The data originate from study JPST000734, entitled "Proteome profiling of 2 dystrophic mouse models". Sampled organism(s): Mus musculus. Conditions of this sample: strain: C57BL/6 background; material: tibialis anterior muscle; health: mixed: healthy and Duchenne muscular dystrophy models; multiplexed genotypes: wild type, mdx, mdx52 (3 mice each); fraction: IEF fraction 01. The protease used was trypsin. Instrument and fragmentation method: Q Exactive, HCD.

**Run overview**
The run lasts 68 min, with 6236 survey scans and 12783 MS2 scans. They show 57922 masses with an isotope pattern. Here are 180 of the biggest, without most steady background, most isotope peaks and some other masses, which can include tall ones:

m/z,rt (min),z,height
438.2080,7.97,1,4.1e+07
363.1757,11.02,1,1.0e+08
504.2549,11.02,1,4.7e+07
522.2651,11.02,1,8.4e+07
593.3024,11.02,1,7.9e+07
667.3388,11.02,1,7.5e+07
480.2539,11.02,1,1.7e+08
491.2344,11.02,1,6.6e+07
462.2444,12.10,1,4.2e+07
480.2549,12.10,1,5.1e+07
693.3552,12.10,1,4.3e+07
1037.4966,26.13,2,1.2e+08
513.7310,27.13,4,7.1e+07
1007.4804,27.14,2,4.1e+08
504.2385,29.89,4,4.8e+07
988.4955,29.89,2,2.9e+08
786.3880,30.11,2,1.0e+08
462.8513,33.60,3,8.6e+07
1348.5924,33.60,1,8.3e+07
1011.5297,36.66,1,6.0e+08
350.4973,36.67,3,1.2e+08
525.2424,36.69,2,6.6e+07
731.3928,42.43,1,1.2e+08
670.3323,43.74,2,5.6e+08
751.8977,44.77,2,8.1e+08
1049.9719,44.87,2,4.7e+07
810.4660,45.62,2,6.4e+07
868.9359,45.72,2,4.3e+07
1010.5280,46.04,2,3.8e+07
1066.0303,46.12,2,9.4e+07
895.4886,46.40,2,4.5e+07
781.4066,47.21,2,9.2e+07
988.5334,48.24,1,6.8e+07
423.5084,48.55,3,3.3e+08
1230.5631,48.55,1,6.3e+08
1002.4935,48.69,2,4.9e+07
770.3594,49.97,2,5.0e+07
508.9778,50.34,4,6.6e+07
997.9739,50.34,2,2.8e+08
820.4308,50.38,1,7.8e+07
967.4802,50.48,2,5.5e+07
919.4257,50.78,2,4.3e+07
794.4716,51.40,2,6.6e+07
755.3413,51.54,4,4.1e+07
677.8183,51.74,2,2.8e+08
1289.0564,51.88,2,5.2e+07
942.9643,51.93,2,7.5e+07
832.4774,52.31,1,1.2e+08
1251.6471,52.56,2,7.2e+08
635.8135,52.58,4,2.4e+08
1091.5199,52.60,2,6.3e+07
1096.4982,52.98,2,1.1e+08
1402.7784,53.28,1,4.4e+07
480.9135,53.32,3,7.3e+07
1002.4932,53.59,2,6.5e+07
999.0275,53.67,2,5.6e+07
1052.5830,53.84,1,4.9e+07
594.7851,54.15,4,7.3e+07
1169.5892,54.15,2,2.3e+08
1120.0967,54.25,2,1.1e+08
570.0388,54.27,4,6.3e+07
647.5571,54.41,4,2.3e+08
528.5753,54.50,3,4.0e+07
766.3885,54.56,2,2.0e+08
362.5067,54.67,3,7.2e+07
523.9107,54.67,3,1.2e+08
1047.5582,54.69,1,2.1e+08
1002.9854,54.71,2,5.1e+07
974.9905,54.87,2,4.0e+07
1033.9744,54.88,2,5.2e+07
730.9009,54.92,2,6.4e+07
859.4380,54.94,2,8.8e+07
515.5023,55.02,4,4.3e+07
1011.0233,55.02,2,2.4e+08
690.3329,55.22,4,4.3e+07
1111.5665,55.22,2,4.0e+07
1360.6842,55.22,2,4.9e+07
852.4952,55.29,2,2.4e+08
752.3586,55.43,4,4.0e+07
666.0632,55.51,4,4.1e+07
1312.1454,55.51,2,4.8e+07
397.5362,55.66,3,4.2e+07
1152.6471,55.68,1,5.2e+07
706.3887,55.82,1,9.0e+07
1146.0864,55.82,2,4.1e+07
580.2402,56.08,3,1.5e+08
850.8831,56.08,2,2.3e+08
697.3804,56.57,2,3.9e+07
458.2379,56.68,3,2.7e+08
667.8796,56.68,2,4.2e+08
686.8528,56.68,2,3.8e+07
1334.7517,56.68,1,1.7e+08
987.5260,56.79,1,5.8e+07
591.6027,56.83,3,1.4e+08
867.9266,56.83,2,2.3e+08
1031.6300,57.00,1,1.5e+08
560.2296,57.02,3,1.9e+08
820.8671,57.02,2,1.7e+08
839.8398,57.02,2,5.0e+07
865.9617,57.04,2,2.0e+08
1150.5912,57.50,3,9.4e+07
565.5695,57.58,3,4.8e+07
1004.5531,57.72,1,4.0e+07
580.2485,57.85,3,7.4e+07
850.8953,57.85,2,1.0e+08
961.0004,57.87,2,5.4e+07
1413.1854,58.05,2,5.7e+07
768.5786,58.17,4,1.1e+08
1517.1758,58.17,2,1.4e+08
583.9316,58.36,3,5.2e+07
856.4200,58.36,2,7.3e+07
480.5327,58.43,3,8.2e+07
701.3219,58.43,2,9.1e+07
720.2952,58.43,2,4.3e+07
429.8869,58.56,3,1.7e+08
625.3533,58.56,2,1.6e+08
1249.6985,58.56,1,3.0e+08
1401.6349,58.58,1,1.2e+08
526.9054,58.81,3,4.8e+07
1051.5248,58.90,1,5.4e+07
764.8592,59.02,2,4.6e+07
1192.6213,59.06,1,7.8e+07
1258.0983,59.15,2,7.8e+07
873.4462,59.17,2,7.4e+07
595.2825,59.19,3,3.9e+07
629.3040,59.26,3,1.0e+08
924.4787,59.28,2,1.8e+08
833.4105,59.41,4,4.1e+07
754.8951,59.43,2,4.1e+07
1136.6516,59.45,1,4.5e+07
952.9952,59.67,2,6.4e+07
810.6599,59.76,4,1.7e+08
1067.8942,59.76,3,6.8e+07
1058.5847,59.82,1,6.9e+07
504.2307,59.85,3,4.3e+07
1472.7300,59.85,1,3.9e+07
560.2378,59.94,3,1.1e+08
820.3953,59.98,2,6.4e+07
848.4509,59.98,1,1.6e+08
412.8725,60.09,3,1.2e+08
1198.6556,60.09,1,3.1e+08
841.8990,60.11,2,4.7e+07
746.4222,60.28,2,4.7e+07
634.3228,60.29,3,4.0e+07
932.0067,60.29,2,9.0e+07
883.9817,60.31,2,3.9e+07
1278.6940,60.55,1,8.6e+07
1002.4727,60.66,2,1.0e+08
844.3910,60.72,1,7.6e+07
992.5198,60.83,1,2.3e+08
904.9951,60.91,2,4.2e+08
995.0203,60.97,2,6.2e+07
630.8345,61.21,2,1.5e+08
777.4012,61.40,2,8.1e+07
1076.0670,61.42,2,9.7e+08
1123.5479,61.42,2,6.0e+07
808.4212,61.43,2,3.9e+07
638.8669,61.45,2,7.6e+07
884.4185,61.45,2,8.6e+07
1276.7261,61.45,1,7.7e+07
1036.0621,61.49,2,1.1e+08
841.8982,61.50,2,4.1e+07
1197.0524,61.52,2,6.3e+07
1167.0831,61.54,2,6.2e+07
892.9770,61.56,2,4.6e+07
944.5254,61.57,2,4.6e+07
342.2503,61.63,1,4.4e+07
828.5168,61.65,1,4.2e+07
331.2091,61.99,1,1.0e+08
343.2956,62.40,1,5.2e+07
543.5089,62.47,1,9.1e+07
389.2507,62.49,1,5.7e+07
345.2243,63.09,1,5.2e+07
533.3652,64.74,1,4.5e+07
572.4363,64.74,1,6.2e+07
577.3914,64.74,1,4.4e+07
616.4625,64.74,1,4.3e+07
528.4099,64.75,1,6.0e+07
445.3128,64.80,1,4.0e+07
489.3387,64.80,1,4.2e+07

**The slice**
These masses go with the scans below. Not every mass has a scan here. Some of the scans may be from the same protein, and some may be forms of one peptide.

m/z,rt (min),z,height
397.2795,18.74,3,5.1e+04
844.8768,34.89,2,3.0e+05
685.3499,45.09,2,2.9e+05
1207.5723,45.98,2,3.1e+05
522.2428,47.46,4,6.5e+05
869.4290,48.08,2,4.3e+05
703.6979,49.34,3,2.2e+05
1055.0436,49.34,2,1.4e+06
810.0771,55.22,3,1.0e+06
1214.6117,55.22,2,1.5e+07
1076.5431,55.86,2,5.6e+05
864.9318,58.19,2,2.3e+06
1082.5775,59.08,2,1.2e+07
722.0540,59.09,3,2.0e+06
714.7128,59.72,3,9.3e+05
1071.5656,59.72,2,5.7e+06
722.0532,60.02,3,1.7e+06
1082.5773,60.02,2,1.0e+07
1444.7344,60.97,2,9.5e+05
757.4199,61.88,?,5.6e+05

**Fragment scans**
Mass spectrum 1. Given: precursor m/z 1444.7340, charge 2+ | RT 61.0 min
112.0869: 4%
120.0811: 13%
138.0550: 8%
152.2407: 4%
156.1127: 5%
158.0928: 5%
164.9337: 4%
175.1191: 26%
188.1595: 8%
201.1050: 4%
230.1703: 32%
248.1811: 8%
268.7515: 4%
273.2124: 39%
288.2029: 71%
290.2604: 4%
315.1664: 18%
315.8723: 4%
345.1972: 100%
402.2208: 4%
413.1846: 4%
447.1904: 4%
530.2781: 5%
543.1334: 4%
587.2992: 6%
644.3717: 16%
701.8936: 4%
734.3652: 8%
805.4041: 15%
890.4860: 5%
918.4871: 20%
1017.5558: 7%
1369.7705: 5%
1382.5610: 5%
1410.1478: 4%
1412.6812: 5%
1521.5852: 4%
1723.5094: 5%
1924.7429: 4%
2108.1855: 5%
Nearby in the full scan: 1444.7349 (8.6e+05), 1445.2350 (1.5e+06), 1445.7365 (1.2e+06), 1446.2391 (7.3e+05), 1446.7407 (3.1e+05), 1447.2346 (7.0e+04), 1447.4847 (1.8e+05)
Annotated peaks:
175.12 → y1
288.20 → y2
644.37 → y5
345.20 → b1
402.22 → b2
530.28 → b3
587.30 → b4
734.37 → b5
805.40 → b6
918.49 → b7
1017.56 → b8
158.09 → y1-NH3
112.09 → imm(R-NH3)
120.08 → imm(F)
230.17 → tag ion
First choice: (+229.16)-N(+0.98)GQGFALVYSITAQSTFNDLQDLR, probability 90%

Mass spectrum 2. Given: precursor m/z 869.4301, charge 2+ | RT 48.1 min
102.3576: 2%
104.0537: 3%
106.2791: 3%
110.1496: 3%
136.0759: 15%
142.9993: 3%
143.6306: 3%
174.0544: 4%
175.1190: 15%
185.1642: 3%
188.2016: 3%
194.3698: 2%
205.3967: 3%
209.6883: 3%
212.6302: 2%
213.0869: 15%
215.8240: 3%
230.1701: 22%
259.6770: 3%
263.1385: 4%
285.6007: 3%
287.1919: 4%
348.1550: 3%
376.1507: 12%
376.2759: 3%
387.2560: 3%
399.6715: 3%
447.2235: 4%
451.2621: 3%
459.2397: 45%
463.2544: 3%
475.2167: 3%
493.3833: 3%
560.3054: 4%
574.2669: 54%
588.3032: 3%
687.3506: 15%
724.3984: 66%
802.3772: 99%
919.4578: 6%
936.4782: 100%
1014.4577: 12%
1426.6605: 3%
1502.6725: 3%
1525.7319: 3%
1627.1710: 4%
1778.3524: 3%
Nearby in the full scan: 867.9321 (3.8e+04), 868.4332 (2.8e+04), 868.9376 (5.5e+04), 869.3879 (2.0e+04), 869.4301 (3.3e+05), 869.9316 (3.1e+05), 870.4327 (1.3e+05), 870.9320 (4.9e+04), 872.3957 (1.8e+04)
Annotated peaks:
175.12 → y1
724.40 → y6
936.48 → y8
287.19 → b1
459.24 → b3
574.27 → b4
687.35 → b5
802.38 → b6
1014.46 → b8
919.46 → y8-NH3
213.09 → int DP
263.14 → int YV
376.15 → int PN(+0.98)Y
463.25 → int YVLS
475.22 → int PN(+0.98)YV
588.30 → int PN(+0.98)YVL
136.08 → imm(Y)
230.17 → tag ion
First choice: (+229.16)-GGDDLDPN(+0.98)YVLSSR, probability 90%

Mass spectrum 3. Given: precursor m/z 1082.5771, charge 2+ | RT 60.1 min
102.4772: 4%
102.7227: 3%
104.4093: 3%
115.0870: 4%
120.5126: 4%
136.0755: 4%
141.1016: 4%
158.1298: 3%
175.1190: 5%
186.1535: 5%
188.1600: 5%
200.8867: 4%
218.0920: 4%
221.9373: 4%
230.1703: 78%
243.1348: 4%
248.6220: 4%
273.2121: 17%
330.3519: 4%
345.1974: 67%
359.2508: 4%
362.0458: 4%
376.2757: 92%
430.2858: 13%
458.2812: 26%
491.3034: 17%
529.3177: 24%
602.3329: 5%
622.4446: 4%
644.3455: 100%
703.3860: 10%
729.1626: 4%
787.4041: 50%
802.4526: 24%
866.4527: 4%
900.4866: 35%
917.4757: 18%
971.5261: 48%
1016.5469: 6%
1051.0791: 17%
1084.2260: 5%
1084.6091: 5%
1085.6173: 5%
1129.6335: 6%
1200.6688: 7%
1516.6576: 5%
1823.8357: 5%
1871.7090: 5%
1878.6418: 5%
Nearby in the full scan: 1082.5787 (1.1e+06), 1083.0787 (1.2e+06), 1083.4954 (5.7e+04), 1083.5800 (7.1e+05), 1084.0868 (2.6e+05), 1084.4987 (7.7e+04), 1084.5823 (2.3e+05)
Annotated peaks:
376.28 → y1
491.30 → y2
866.45 → y5
345.20 → b1
458.28 → b2
529.32 → b3
644.35 → b4
787.40 → b5
900.49 → b6
971.53 → b7
1084.61 → b8
359.25 → y1-NH3
602.33 → y3-H2O
703.39 → y4-CH4SO
802.45 → y5-CH4SO
917.48 → y6-CH4SO
1016.55 → y7-CH4SO
1129.63 → y8-CH4SO
1200.67 → y9-CH4SO
430.29 → a2
230.17 → tag ion
1085.62 → b8 iso1
First choice: (+229.16)-DLADE(+14.02)LALVDVM(+15.99)EDK(+229.16), probability 90%

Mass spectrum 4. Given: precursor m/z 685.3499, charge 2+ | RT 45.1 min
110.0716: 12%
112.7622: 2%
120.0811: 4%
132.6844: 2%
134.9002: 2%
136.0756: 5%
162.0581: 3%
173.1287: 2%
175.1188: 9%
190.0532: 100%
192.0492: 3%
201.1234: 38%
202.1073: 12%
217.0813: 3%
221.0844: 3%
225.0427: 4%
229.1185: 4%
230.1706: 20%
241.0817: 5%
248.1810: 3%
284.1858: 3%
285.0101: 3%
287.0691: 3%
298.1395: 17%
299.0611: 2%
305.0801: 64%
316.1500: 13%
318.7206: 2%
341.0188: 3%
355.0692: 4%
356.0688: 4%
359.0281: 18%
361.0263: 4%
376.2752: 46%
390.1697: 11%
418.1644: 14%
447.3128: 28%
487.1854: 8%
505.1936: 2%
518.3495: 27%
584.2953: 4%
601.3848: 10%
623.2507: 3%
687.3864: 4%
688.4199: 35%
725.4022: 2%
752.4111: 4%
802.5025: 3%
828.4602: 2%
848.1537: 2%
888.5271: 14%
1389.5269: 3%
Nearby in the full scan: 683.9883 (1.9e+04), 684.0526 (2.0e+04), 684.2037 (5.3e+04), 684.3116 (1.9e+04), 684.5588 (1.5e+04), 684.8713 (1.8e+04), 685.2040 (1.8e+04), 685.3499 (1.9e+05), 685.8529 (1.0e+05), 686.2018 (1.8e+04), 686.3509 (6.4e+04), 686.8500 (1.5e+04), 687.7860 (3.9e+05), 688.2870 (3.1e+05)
Annotated peaks:
376.28 → y1
447.31 → y2
518.35 → y3
752.41 → y5
190.05 → b1
305.08 → b2
418.16 → b3
505.19 → b4
601.38 → y4-CH4SO
688.42 → y5-CH4SO
241.08 → b2-CH4SO
287.07 → b2-H2O
487.19 → b4-H2O
162.06 → a1
390.17 → a3
173.13 → int IS-CO
201.12 → int IS
229.12 → int DI
298.14 → int DIS-H2O
316.15 → int DIS
230.17 → tag ion
First choice: (+42.01)-M(+15.99)DISLSM(+15.99)AAK(+229.16), probability 99%

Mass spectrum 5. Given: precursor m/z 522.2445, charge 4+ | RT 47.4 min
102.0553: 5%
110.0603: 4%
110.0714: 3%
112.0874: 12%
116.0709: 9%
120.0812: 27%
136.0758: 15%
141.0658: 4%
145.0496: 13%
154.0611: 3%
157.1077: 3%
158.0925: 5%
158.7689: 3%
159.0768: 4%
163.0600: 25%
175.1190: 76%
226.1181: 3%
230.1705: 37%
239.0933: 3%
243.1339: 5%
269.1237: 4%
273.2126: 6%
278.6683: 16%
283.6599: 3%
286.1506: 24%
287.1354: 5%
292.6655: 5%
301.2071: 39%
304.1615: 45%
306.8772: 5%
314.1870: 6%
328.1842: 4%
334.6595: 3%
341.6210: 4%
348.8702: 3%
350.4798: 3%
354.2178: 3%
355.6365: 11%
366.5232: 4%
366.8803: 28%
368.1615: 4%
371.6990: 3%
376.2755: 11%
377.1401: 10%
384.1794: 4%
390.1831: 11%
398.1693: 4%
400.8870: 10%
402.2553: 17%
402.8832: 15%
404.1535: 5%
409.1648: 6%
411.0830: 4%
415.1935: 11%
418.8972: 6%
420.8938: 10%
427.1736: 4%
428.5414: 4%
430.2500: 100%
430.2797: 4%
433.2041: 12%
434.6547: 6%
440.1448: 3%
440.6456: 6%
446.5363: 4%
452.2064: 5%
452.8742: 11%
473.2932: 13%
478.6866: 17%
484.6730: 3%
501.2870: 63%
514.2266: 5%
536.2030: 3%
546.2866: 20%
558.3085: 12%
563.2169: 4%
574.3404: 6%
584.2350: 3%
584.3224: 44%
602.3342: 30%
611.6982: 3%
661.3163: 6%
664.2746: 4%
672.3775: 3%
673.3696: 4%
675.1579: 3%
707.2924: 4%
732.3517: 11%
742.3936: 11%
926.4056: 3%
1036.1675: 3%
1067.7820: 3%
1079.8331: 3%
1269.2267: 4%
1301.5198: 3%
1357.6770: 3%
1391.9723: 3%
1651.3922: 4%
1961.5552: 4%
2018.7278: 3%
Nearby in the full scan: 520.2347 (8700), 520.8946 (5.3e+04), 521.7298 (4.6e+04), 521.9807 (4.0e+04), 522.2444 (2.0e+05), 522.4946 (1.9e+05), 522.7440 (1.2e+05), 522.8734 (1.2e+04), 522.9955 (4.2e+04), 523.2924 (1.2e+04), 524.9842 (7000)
Annotated peaks:
175.12 → y1
304.16 → y2
433.20 → y3
546.29 → y4
661.32 → y5
732.35 → y6
478.69 → y8++
536.20 → y9++
707.29 → y13++
301.21 → b1
430.25 → b2
501.29 → b3
602.33 → b4
673.37 → b5
157.11 → y1-H2O
158.09 → y1-NH3
286.15 → y2-H2O
287.14 → y2-NH3
415.19 → y3-H2O
434.65 → y7-NH3++
584.32 → b4-H2O
742.39 → b6-H2O
273.21 → a1
402.26 → a2
473.29 → a3
574.34 → a4
141.07 → int AS-H2O
159.08 → int AS
243.13 → int LE
102.06 → imm(E)
112.09 → imm(R-NH3)
230.17 → tag ion
First choice: (+229.16)-AEATASALADADADLEER and a potassium ion in place of a proton (+37.956 Da), position not fixed by the fragments, probability 90%

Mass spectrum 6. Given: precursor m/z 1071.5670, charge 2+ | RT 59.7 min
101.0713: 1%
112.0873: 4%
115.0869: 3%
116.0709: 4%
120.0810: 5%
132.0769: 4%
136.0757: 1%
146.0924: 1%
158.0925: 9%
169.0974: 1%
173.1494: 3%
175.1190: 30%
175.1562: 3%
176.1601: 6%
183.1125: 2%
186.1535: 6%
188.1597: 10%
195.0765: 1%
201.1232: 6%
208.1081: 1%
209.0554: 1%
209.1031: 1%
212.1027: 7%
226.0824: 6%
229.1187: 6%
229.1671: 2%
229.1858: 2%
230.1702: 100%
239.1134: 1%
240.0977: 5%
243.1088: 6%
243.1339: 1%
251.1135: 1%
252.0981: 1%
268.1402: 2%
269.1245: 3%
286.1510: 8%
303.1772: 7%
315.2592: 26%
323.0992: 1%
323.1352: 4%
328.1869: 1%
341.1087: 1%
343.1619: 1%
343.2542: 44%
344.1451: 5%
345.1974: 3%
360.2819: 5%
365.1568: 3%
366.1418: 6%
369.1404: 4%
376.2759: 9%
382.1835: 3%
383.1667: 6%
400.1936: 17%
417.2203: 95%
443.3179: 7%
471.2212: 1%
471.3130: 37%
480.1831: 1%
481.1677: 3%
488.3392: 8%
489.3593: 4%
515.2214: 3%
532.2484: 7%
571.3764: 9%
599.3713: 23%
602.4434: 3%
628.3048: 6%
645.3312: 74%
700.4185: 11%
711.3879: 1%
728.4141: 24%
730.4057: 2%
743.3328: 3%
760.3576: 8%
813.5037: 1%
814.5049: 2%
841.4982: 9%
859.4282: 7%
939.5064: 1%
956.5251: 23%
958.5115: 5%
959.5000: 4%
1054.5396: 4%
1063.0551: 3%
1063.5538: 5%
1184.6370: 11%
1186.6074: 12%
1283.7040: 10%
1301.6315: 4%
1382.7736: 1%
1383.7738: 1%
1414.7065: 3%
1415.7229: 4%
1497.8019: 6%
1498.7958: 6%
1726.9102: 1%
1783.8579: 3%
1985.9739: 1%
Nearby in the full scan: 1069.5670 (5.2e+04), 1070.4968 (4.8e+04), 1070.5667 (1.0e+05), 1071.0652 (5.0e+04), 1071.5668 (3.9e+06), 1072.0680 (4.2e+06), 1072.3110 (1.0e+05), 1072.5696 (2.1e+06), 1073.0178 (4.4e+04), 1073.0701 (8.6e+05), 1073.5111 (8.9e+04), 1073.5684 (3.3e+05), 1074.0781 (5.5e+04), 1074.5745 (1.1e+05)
Annotated peaks:
175.12 → y1
303.18 → y2
417.22 → y3
532.25 → y4
645.33 → y5
760.36 → y6
859.43 → y7
1186.61 → y10
1301.63 → y11
1414.71 → y12
343.25 → b1
471.31 → b2
599.37 → b3
728.41 → b4
841.50 → b5
956.53 → b6
1184.64 → b8
1283.70 → b9
1382.77 → b10
1497.80 → b11
158.09 → y1-NH3
286.15 → y2-NH3
400.19 → y3-NH3
515.22 → y4-NH3
628.30 → y5-NH3
743.33 → y6-NH3
711.39 → b4-NH3
939.51 → b6-NH3
315.26 → a1
443.32 → a2
571.38 → a3
700.42 → a4
813.50 → a5
1063.06 → precursor-NH3++
201.12 → int LD-CO
229.12 → int LD
243.11 → int NQ
243.13 → int EL
328.19 → int DLV
343.16 → int LDN
344.15 → int LDD
471.22 → int LDNQ
101.07 → imm(Q)
112.09 → imm(R-NH3)
230.17 → tag ion
1063.55 → precursor-NH3++ iso1
1383.77 → b10 iso1
1498.80 → b11 iso1
First choice: (+229.16)-LQQELDDLVVDLDNQR, probability 99%

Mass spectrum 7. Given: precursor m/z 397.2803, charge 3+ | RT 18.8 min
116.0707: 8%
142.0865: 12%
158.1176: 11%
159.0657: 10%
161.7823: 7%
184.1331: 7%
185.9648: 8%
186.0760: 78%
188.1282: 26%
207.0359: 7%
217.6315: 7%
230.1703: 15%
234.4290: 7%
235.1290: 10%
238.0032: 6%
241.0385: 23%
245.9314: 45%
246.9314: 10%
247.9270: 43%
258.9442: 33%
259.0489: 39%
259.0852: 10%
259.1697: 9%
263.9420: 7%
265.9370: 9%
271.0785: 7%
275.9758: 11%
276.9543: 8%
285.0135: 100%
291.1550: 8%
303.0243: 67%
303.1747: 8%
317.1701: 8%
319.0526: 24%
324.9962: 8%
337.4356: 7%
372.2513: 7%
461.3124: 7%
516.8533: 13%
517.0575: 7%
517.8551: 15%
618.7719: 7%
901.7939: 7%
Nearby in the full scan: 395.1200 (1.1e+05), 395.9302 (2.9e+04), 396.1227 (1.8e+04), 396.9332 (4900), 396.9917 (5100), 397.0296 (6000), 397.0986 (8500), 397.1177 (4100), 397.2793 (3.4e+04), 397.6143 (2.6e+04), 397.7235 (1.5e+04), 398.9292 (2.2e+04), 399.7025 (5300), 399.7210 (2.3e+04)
Annotated peaks: nothing assigned
First choice: unidentified

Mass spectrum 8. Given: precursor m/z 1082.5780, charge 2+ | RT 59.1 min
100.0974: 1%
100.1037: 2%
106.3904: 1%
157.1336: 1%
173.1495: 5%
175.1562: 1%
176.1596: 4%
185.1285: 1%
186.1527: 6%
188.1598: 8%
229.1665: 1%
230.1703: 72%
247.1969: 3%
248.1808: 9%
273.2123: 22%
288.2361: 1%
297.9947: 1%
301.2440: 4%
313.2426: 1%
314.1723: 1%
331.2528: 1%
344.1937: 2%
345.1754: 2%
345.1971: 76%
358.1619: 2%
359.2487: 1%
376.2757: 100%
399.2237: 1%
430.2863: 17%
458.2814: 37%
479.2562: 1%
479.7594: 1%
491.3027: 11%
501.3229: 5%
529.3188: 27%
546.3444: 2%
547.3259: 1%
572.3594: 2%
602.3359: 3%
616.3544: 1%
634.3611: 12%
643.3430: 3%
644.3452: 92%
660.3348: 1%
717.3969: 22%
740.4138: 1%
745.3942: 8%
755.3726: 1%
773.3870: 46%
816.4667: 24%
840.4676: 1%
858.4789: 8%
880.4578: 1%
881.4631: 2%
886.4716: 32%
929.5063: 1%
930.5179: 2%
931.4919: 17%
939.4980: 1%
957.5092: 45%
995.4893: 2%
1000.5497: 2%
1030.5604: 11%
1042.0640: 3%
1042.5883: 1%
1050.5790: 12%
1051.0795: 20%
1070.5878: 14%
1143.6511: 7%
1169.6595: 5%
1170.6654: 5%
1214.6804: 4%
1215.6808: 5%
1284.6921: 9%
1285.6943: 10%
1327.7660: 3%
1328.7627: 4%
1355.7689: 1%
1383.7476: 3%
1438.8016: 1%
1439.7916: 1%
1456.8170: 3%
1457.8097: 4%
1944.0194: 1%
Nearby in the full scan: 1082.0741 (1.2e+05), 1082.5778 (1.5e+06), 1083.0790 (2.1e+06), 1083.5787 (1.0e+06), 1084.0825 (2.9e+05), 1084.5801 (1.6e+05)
Same precursor as scan 3. A modification may sit on another residue here, which would move the fragments between the two sites. The peaks in common include scan 3's b1, b2, b3, b4, y1 and y2.
Annotated peaks:
376.28 → y1
491.30 → y2
634.36 → y3
880.46 → y5
995.49 → y6
345.20 → b1
458.28 → b2
529.32 → b3
644.35 → b4
773.39 → b5
886.47 → b6
957.51 → b7
1070.59 → b8
1169.66 → b9
1284.69 → b10
1383.75 → b11
359.25 → y1-NH3
616.35 → y3-H2O
717.40 → y4-CH4SO
816.47 → y5-CH4SO
931.49 → y6-CH4SO
1030.56 → y7-CH4SO
1143.65 → y8-CH4SO
1214.68 → y9-CH4SO
1327.77 → y10-CH4SO
1456.82 → y11-CH4SO
755.37 → b5-H2O
939.50 → b7-H2O
430.29 → a2
501.32 → a3
745.39 → a5
858.48 → a6
1355.77 → a11
1050.58 → precursor-CH4SO++
157.13 → int LA-CO
185.13 → int LA
314.17 → int ELA
358.16 → int DEL
399.22 → int ALVD
230.17 → tag ion
1051.08 → precursor-CH4SO++ iso1
1170.67 → b9 iso1
1285.69 → b10 iso1
1328.76 → y10-CH4SO iso1
1457.81 → y11-CH4SO iso1
First choice: (+229.16)-DLADELALVDVM(+15.99)E(+14.02)DK(+229.16), probability 90%

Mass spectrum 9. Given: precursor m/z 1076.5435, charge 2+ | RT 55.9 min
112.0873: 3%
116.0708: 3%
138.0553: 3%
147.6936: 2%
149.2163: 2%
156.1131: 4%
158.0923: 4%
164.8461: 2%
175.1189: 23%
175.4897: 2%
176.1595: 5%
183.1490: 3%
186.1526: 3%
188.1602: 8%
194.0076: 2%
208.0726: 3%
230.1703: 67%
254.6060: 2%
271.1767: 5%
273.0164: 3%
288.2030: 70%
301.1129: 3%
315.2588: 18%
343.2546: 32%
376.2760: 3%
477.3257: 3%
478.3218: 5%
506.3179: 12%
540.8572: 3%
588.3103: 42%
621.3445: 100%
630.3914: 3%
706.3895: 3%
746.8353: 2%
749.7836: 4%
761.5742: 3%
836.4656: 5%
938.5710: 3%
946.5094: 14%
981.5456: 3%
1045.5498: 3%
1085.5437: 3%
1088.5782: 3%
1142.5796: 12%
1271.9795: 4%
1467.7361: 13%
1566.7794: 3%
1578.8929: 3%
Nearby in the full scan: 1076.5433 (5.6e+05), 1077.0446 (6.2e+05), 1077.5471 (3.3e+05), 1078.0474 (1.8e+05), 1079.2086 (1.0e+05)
Annotated peaks:
175.12 → y1
288.20 → y2
588.31 → y5
343.25 → b1
506.32 → b2
621.34 → b3
946.51 → b6
158.09 → y1-NH3
271.18 → y2-NH3
1142.58 → y11-CH4SO
1467.74 → y14-CH4SO
315.26 → a1
478.32 → a2
301.11 → int DGQ
112.09 → imm(R-NH3)
230.17 → tag ion
First choice: (+229.16)-LYDPLDGM(+15.99)VSIDGQDIR, probability 90%

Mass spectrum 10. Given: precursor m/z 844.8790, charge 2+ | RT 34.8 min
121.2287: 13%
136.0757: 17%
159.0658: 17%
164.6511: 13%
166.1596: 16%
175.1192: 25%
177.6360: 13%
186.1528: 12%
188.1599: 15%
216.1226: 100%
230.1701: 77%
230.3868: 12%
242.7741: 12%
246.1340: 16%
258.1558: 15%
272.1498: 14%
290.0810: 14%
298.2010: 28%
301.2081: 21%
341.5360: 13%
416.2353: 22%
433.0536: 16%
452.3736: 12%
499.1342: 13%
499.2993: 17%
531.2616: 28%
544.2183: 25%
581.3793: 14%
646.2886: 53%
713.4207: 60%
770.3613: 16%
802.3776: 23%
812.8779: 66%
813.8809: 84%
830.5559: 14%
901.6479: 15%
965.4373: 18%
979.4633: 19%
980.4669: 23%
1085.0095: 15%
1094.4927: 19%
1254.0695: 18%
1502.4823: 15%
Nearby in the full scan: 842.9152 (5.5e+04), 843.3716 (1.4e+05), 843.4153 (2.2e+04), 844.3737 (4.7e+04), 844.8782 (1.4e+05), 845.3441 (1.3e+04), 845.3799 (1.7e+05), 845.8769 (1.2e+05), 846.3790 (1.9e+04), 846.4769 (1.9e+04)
Annotated peaks:
175.12 → y1
301.21 → b1
416.24 → b2
531.26 → b3
646.29 → b4
802.38 → b6
965.44 → b7
258.16 → y2-CH4SO
979.46 → y8-CH4SO
1094.49 → y9-CH4SO
812.88 → precursor-CH4SO++
136.08 → imm(Y)
230.17 → tag ion
980.47 → y8-CH4SO iso1
First choice: (+229.16)-ADDDGVYLC(+57.02)EM(+15.99)R, probability 99%

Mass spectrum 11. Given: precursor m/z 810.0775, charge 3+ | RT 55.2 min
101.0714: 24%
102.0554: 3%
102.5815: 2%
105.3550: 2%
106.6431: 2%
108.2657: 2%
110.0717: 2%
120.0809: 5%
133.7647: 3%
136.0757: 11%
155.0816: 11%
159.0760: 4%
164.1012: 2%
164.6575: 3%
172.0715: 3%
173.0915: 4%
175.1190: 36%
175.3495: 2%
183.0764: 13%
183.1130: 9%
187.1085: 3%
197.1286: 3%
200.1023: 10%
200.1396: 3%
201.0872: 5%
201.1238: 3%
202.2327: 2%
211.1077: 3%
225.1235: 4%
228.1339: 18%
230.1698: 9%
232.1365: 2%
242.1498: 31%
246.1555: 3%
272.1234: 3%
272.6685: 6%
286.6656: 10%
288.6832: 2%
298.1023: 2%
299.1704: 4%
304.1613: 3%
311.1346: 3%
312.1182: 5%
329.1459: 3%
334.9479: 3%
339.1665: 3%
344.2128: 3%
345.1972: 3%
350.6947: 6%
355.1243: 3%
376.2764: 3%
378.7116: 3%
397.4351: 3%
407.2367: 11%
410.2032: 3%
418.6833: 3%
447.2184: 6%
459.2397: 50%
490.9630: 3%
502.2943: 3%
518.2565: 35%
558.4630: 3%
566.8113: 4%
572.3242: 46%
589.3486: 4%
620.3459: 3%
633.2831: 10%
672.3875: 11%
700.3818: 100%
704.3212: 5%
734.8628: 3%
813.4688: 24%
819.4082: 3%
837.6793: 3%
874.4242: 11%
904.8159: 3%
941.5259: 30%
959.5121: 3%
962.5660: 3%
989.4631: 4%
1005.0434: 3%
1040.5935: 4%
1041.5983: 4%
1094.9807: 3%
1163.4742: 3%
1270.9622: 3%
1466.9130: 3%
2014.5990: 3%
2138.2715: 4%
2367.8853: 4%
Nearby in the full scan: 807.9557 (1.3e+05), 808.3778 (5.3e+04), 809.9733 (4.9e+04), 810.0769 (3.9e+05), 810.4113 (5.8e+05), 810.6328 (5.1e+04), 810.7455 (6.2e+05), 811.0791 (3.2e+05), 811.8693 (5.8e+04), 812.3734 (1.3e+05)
Annotated peaks:
175.12 → y1
304.16 → y2
344.21 → b1
459.24 → b2
572.32 → b3
700.38 → b4
813.47 → b5
941.53 → b6
1040.59 → b7
672.39 → a4
173.09 → int AE-CO
183.08 → int AE-H2O
200.10 → int QA
200.14 → int QV-CO
201.09 → int AE
228.13 → int QV
242.15 → int LQ
272.12 → int AEA
299.17 → int VQA
311.13 → int QAE-H2O
329.15 → int QAE
101.07 → imm(Q)
102.06 → imm(E)
230.17 → tag ion
1041.60 → b7 iso1
First choice: (+229.16)-NDLQLQVQAEAEGLADAEER, probability 99%

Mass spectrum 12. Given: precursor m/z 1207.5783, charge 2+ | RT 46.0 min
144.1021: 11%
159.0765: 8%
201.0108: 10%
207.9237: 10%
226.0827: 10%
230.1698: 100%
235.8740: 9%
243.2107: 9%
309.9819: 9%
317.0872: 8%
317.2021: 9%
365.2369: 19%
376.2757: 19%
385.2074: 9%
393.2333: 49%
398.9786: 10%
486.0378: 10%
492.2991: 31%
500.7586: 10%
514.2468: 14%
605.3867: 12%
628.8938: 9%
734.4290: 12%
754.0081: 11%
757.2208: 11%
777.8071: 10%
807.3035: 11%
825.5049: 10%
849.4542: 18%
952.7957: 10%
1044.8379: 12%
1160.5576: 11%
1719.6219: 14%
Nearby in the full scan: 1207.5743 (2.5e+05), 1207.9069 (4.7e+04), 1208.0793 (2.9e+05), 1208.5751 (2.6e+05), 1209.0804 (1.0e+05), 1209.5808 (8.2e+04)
Annotated peaks:
376.28 → y1
393.23 → b1
492.30 → b2
605.39 → b3
734.43 → b4
849.45 → b5
365.24 → a1
230.17 → tag ion
First choice: (+229.16)-YVLEDGPDDDENSC(+57.02)SLK(+229.16), probability 90%

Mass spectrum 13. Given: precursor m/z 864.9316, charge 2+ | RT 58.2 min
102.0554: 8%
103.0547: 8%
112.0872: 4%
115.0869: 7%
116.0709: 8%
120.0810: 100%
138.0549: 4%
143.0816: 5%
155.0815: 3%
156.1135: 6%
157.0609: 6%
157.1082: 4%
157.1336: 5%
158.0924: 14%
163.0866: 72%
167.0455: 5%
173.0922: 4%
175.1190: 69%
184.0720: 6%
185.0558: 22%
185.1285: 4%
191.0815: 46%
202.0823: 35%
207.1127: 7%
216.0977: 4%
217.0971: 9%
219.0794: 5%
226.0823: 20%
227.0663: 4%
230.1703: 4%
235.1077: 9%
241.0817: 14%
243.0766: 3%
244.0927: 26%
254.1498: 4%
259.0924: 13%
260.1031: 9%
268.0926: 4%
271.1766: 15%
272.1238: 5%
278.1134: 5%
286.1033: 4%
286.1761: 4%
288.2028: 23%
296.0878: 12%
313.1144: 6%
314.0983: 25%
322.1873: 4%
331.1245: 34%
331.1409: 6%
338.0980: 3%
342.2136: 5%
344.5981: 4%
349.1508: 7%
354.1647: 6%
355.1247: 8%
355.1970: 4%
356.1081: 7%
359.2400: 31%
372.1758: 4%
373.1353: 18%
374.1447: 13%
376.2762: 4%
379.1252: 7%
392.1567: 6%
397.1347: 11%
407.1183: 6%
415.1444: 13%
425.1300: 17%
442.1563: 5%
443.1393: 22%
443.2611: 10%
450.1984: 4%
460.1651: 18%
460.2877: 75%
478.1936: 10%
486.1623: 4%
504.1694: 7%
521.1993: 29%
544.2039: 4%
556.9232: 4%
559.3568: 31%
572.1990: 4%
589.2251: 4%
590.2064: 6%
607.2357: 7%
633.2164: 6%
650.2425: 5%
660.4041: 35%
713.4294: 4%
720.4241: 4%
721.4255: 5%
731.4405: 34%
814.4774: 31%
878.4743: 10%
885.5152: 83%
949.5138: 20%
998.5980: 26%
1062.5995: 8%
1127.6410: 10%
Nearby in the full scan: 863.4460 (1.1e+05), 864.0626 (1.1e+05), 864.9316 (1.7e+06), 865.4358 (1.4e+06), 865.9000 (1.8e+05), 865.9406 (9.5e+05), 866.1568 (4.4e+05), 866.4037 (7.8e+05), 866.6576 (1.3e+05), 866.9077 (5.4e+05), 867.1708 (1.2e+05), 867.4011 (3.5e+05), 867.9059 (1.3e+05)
Annotated peaks: nothing assigned
First choice: not identified

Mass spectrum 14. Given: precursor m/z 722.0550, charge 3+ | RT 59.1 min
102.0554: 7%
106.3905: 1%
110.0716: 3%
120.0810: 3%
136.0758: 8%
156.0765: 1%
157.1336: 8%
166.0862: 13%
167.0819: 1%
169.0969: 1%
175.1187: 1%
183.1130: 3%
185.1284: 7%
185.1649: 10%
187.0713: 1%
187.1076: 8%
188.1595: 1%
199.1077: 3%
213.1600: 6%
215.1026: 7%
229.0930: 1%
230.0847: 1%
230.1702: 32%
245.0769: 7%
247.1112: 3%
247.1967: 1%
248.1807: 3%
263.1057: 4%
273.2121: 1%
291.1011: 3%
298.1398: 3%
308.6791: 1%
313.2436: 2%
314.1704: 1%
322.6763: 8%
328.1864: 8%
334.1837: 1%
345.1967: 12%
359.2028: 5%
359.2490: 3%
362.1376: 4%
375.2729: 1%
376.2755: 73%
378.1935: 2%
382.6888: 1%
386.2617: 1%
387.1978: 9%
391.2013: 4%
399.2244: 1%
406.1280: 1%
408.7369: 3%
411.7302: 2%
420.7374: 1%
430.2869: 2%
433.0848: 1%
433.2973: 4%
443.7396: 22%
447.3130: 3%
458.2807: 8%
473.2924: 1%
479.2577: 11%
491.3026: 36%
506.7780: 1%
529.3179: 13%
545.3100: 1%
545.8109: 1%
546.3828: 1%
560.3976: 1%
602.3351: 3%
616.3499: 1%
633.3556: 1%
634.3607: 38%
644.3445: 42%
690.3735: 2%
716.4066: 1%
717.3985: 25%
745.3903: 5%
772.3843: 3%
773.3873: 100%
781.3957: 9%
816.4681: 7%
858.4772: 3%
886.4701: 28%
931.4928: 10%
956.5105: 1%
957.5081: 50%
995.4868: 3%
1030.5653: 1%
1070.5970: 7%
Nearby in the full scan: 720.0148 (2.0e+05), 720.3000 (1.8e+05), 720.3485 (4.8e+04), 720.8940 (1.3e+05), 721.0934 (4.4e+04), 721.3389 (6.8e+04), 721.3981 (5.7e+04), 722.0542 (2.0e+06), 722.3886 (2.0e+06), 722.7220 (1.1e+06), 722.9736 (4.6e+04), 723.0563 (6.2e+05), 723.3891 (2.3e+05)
The same neutral mass as scan 8, in a different charge state and at about the same time. Shared peaks include that scan's b5, b6, b7, b8, y1, y2, y3 and y6.
Annotated peaks:
376.28 → y1
491.30 → y2
634.36 → y3
781.40 → y4
391.20 → y4++
995.49 → y6
345.20 → b1
458.28 → b2
529.32 → b3
644.34 → b4
773.39 → b5
886.47 → b6
957.51 → b7
1070.60 → b8
359.25 → y1-NH3
473.29 → y2-H2O
616.35 → y3-H2O
308.68 → y3-H2O++
717.40 → y4-CH4SO
359.20 → y4-CH4SO++
382.69 → y4-NH3++
816.47 → y5-CH4SO
931.49 → y6-CH4SO
1030.57 → y7-CH4SO
430.29 → a2
745.39 → a5
858.48 → a6
157.13 → int LA-CO
185.13 → int LA
185.16 → int LV-CO
187.07 → int AD
187.11 → int VD-CO
213.16 → int LV
215.10 → int VD
245.08 → int DE
247.11 → int VM(+15.99)
263.11 → int M(+15.99)E(+14.02)-CO
291.10 → int M(+15.99)E(+14.02)
314.17 → int ELA
328.19 → int LVD
362.14 → int DVM(+15.99)
399.22 → int ALVD
406.13 → int M(+15.99)E(+14.02)D
102.06 → imm(E)
230.17 → tag ion
First choice: (+229.16)-DLADELALVDVM(+15.99)E(+14.02)DK(+229.16), probability 90%

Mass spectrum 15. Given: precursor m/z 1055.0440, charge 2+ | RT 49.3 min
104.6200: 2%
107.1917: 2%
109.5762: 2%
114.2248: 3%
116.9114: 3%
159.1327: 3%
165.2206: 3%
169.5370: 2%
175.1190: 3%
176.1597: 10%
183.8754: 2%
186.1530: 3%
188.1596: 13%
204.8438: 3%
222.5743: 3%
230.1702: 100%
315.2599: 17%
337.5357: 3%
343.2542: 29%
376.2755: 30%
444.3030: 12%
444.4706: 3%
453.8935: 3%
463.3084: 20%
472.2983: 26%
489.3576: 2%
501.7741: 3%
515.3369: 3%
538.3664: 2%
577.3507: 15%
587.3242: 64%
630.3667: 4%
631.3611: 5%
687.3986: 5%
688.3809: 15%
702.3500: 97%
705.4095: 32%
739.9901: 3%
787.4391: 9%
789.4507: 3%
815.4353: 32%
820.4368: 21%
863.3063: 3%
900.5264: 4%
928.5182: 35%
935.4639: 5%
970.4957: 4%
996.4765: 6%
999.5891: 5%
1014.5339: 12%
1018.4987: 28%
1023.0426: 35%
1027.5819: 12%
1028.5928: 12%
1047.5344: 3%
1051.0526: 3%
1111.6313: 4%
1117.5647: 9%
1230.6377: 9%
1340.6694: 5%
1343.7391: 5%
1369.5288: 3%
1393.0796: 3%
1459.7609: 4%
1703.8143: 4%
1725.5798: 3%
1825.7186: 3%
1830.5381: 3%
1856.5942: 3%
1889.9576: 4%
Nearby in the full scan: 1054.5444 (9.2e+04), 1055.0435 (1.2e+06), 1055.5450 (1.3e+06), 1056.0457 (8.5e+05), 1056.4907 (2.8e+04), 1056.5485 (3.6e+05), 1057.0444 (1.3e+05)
Annotated peaks:
376.28 → y1
463.31 → y2
577.35 → y3
705.41 → y4
820.44 → y5
935.46 → y6
343.25 → b1
472.30 → b2
587.32 → b3
702.35 → b4
815.44 → b5
928.52 → b6
1027.58 → b7
687.40 → y4-H2O
688.38 → y4-NH3
1018.50 → y7-CH4SO
1117.56 → y8-CH4SO
1343.74 → y10-CH4SO
315.26 → a1
444.30 → a2
787.44 → a5
900.53 → a6
999.59 → a7
1023.04 → precursor-CH4SO++
230.17 → tag ion
1028.59 → b7 iso1
First choice: (+229.16)-LEDDILVM(+15.99)DDQNSK(+229.16), probability 99%

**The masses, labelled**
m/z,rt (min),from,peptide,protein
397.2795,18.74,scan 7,no label,-
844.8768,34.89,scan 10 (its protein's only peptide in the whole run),(+229.16)-ADDDGVYLC(+57.02)EM(+15.99)R,Obsl1 (rests on one peptide)
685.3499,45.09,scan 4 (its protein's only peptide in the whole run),(+42.01)-M(+15.99)DISLSM(+15.99)AAK(+229.16),Tecr (rests on one peptide)
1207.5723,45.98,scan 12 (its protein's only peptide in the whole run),(+229.16)-YVLEDGPDDDENSC(+57.02)SLK(+229.16),Tbce (rests on one peptide)
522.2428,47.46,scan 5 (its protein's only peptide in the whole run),(+229.16)-AEATASALADADADLEER with a potassium ion in place of a proton (+37.956 Da) (unlocalised),Chmp2a (rests on one peptide)
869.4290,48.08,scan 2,(+229.16)-GGDDLDPN(+0.98)YVLSSR,Ckm (or a close relative)
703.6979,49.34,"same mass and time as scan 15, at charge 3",(+229.16)-LEDDILVM(+15.99)DDQNSK(+229.16),Myh11
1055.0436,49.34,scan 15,(+229.16)-LEDDILVM(+15.99)DDQNSK(+229.16),Myh11
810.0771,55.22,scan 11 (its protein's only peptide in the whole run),(+229.16)-NDLQLQVQAEAEGLADAEER,Myh2 (rests on one peptide)
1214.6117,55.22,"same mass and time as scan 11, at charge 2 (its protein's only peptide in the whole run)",(+229.16)-NDLQLQVQAEAEGLADAEER,Myh2 (rests on one peptide)
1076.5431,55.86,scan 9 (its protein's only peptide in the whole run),(+229.16)-LYDPLDGM(+15.99)VSIDGQDIR,Abcb1a (rests on one peptide)
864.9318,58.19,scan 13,no label,-
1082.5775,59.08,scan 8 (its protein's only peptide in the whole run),(+229.16)-DLADELALVDVM(+15.99)E(+14.02)DK(+229.16),Ldha (rests on one peptide)
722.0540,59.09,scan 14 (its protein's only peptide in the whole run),(+229.16)-DLADELALVDVM(+15.99)E(+14.02)DK(+229.16),Ldha (rests on one peptide)
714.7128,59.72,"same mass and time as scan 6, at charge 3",(+229.16)-LQQELDDLVVDLDNQR,Myh11
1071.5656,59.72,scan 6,(+229.16)-LQQELDDLVVDLDNQR,Myh11
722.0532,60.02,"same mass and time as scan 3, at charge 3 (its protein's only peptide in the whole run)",(+229.16)-DLADE(+14.02)LALVDVM(+15.99)EDK(+229.16),Ldha (rests on one peptide)
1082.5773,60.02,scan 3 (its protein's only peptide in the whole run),(+229.16)-DLADE(+14.02)LALVDVM(+15.99)EDK(+229.16),Ldha (rests on one peptide)
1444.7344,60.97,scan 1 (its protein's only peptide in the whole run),(+229.16)-N(+0.98)GQGFALVYSITAQSTFNDLQDLR,Rap1a (or a close relative) (rests on one peptide)
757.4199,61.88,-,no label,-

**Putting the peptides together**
- Scans 6 and 15: 2 peptides of Myosin-11 (Myh11, O08638). These scans cover residues 983-996 and 1425-1440 of its 1972 residues.